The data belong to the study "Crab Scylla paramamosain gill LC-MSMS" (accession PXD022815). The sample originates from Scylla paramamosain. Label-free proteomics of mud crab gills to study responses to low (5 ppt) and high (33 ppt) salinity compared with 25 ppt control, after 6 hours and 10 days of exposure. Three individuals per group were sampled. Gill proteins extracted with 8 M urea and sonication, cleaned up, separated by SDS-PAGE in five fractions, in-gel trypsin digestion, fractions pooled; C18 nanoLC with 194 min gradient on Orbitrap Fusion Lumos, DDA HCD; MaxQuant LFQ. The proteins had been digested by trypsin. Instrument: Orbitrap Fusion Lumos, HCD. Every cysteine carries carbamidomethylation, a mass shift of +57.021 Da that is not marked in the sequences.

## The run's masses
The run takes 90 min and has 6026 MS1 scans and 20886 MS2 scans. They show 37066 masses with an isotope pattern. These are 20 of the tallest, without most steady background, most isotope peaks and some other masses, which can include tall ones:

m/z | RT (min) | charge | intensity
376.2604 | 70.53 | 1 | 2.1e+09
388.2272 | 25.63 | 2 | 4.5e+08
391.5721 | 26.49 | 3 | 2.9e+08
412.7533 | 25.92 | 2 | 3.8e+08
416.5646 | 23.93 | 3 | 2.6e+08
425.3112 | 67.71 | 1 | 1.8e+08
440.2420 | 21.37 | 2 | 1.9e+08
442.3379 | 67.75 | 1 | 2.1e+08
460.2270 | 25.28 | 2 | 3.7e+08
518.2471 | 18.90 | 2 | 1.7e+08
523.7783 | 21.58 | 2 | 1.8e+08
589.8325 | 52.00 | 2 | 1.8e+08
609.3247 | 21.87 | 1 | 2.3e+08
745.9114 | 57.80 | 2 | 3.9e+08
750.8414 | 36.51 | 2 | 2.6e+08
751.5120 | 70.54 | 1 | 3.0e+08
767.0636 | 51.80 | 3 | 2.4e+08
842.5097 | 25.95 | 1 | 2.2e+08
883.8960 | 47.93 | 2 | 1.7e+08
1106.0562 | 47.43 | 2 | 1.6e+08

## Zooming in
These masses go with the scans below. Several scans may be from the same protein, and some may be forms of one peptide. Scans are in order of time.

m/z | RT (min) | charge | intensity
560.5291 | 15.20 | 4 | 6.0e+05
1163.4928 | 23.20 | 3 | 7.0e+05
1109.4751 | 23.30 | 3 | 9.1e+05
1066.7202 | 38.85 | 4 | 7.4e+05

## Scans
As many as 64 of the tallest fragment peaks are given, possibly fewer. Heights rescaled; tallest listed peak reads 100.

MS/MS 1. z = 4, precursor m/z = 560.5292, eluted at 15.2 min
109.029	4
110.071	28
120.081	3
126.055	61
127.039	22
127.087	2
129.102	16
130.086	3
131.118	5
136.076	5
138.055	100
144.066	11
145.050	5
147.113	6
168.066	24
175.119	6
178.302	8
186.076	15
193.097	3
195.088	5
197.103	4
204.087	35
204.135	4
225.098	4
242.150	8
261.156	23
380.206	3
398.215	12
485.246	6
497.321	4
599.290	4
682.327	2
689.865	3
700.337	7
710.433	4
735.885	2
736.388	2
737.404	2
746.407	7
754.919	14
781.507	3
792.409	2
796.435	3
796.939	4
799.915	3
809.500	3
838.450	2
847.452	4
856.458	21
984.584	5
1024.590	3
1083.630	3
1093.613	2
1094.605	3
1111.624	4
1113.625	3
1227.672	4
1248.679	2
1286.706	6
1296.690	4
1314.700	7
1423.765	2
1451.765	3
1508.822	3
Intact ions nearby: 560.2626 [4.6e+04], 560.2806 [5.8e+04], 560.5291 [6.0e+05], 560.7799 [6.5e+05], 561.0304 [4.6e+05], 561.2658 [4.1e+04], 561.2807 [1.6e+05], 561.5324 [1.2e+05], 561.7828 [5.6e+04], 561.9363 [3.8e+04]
Peak annotations: 147.113 y1, 204.135 y2, 261.156 y3, 398.215 y4, 485.246 y5, 599.290 y6, 700.337 y7, 242.150 b2, 497.321 b4, 710.433 b6, 809.500 b7, 1024.590 b9, 1111.624 b10, 1248.679 b11, 129.102 y1-H2O, 130.086 y1-NH3, 380.206 y4-H2O, 682.327 y7-H2O, 689.865 y13-NH3++, 1093.613 b10-H2O, 1094.605 b10-NH3, 781.507 a7, 1083.630 a10, 138.055 ox HexNAc fragment, 144.066 ox HexNAc fragment, 168.066 ox HexNAc-2H2O, 186.076 ox HexNAc-H2O, 204.087 ox HexNAc, 754.919 Y0++, 856.458 Y1++, 1508.822 Y0, 195.088 int HG, 197.103 int SH-CO, 225.098 int SH, 110.071 immonium H
Rank 1: IQVRVN[Glycan:HexNAc2Hex2]VTNSHGGK (fairly high, 90%)

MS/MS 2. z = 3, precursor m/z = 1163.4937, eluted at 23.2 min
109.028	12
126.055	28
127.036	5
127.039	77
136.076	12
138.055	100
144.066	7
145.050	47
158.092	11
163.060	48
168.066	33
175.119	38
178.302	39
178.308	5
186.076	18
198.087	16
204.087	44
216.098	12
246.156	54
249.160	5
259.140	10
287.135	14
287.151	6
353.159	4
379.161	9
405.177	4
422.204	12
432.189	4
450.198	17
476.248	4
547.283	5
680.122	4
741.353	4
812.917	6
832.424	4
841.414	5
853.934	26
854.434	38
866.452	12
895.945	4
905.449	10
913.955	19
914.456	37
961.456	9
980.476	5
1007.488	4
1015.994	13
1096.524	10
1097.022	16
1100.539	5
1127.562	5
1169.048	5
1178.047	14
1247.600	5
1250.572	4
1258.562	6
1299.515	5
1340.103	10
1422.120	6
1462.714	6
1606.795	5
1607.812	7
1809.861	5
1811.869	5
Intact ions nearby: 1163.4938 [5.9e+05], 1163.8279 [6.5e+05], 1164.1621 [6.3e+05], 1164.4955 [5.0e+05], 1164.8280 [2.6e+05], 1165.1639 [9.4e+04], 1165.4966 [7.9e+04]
Peak annotations: 175.119 y1, 246.156 y2, 476.248 y4, 547.283 y5, 216.098 b3, 287.135 b4, 450.198 b5, 866.452 b8, 158.092 y1-NH3, 741.353 y7-NH3, 198.087 b3-H2O, 432.189 b5-H2O, 259.140 a4, 422.204 a5, 138.055 ox HexNAc fragment, 144.066 ox HexNAc fragment, 168.066 ox HexNAc-2H2O, 186.076 ox HexNAc-H2O, 204.087 ox HexNAc, 913.955 Y1++, 1096.524 Y3++, 379.161 int SGAY, 136.076 immonium Y, 914.456 Y1++ isotope, 1097.022 Y3++ isotope
Rank 1: ASGAYIFRPN[Glycan:HexNAc2Hex9]ATEAR (fairly high, 90%)

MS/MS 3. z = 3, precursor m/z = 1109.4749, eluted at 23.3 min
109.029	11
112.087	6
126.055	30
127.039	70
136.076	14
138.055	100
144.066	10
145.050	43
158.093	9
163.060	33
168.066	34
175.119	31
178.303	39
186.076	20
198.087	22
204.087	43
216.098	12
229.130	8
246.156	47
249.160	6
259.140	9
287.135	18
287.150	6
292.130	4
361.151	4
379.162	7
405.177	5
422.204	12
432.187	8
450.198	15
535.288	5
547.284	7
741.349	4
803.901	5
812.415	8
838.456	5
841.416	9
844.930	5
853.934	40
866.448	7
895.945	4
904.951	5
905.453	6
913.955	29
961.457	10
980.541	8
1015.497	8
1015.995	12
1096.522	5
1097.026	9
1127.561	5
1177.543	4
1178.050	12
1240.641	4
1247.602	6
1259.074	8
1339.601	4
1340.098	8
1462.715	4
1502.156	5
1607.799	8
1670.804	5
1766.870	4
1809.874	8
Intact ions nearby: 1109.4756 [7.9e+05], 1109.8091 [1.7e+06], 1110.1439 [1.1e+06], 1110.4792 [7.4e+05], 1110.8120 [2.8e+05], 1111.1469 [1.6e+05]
Peak annotations: 175.119 y1, 246.156 y2, 547.284 y5, 216.098 b3, 287.135 b4, 450.198 b5, 866.448 b8, 158.093 y1-NH3, 229.130 y2-NH3, 741.349 y7-NH3, 198.087 b3-H2O, 432.187 b5-H2O, 259.140 a4, 422.204 a5, 838.456 a8, 138.055 ox HexNAc fragment, 144.066 ox HexNAc fragment, 168.066 ox HexNAc-2H2O, 186.076 ox HexNAc-H2O, 204.087 ox HexNAc, 812.415 Y0++, 913.955 Y1++, 1015.497 Y2++, 1096.522 Y3++, 1177.543 Y4++, 292.130 int GAY, 379.162 int SGAY, 112.087 immonium R-NH3, 136.076 immonium Y, 1015.995 Y2++ isotope, 1097.026 Y3++ isotope, 1178.050 Y4++ isotope
Rank 1: ASGAYIFRPN[Glycan:HexNAc2Hex8]ATEAR (fairly high, 90%)

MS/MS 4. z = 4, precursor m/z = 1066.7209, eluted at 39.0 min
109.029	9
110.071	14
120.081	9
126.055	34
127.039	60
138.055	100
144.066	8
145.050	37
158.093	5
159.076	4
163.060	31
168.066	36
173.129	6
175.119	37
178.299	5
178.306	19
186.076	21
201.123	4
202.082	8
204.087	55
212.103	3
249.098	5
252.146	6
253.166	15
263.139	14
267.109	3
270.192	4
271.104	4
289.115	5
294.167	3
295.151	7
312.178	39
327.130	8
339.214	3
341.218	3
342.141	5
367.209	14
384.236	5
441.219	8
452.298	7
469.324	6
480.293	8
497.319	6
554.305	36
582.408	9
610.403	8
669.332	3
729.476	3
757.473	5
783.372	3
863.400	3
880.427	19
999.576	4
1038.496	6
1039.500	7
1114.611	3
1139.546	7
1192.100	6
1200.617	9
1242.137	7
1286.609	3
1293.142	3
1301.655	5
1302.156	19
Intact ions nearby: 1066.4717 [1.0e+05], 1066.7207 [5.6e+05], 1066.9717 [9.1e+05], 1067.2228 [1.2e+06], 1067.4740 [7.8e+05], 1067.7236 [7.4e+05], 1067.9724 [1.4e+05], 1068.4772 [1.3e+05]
Peak annotations: no ion series assigned
Rank 1: unknown

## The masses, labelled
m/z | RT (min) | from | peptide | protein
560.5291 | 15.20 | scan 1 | IQVRVN[Glycan:HexNAc2Hex2]VTNSHGGK | Chitin-binding type-4 domain-containing protein (A0AAW0UNA1)
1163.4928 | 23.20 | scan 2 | ASGAYIFRPN[Glycan:HexNAc2Hex9]ATEAR | Alpha-mannosidase (A0AAW0TCB6)
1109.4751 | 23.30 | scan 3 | ASGAYIFRPN[Glycan:HexNAc2Hex8]ATEAR | Alpha-mannosidase (A0AAW0TCB6)
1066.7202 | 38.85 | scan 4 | not assigned | -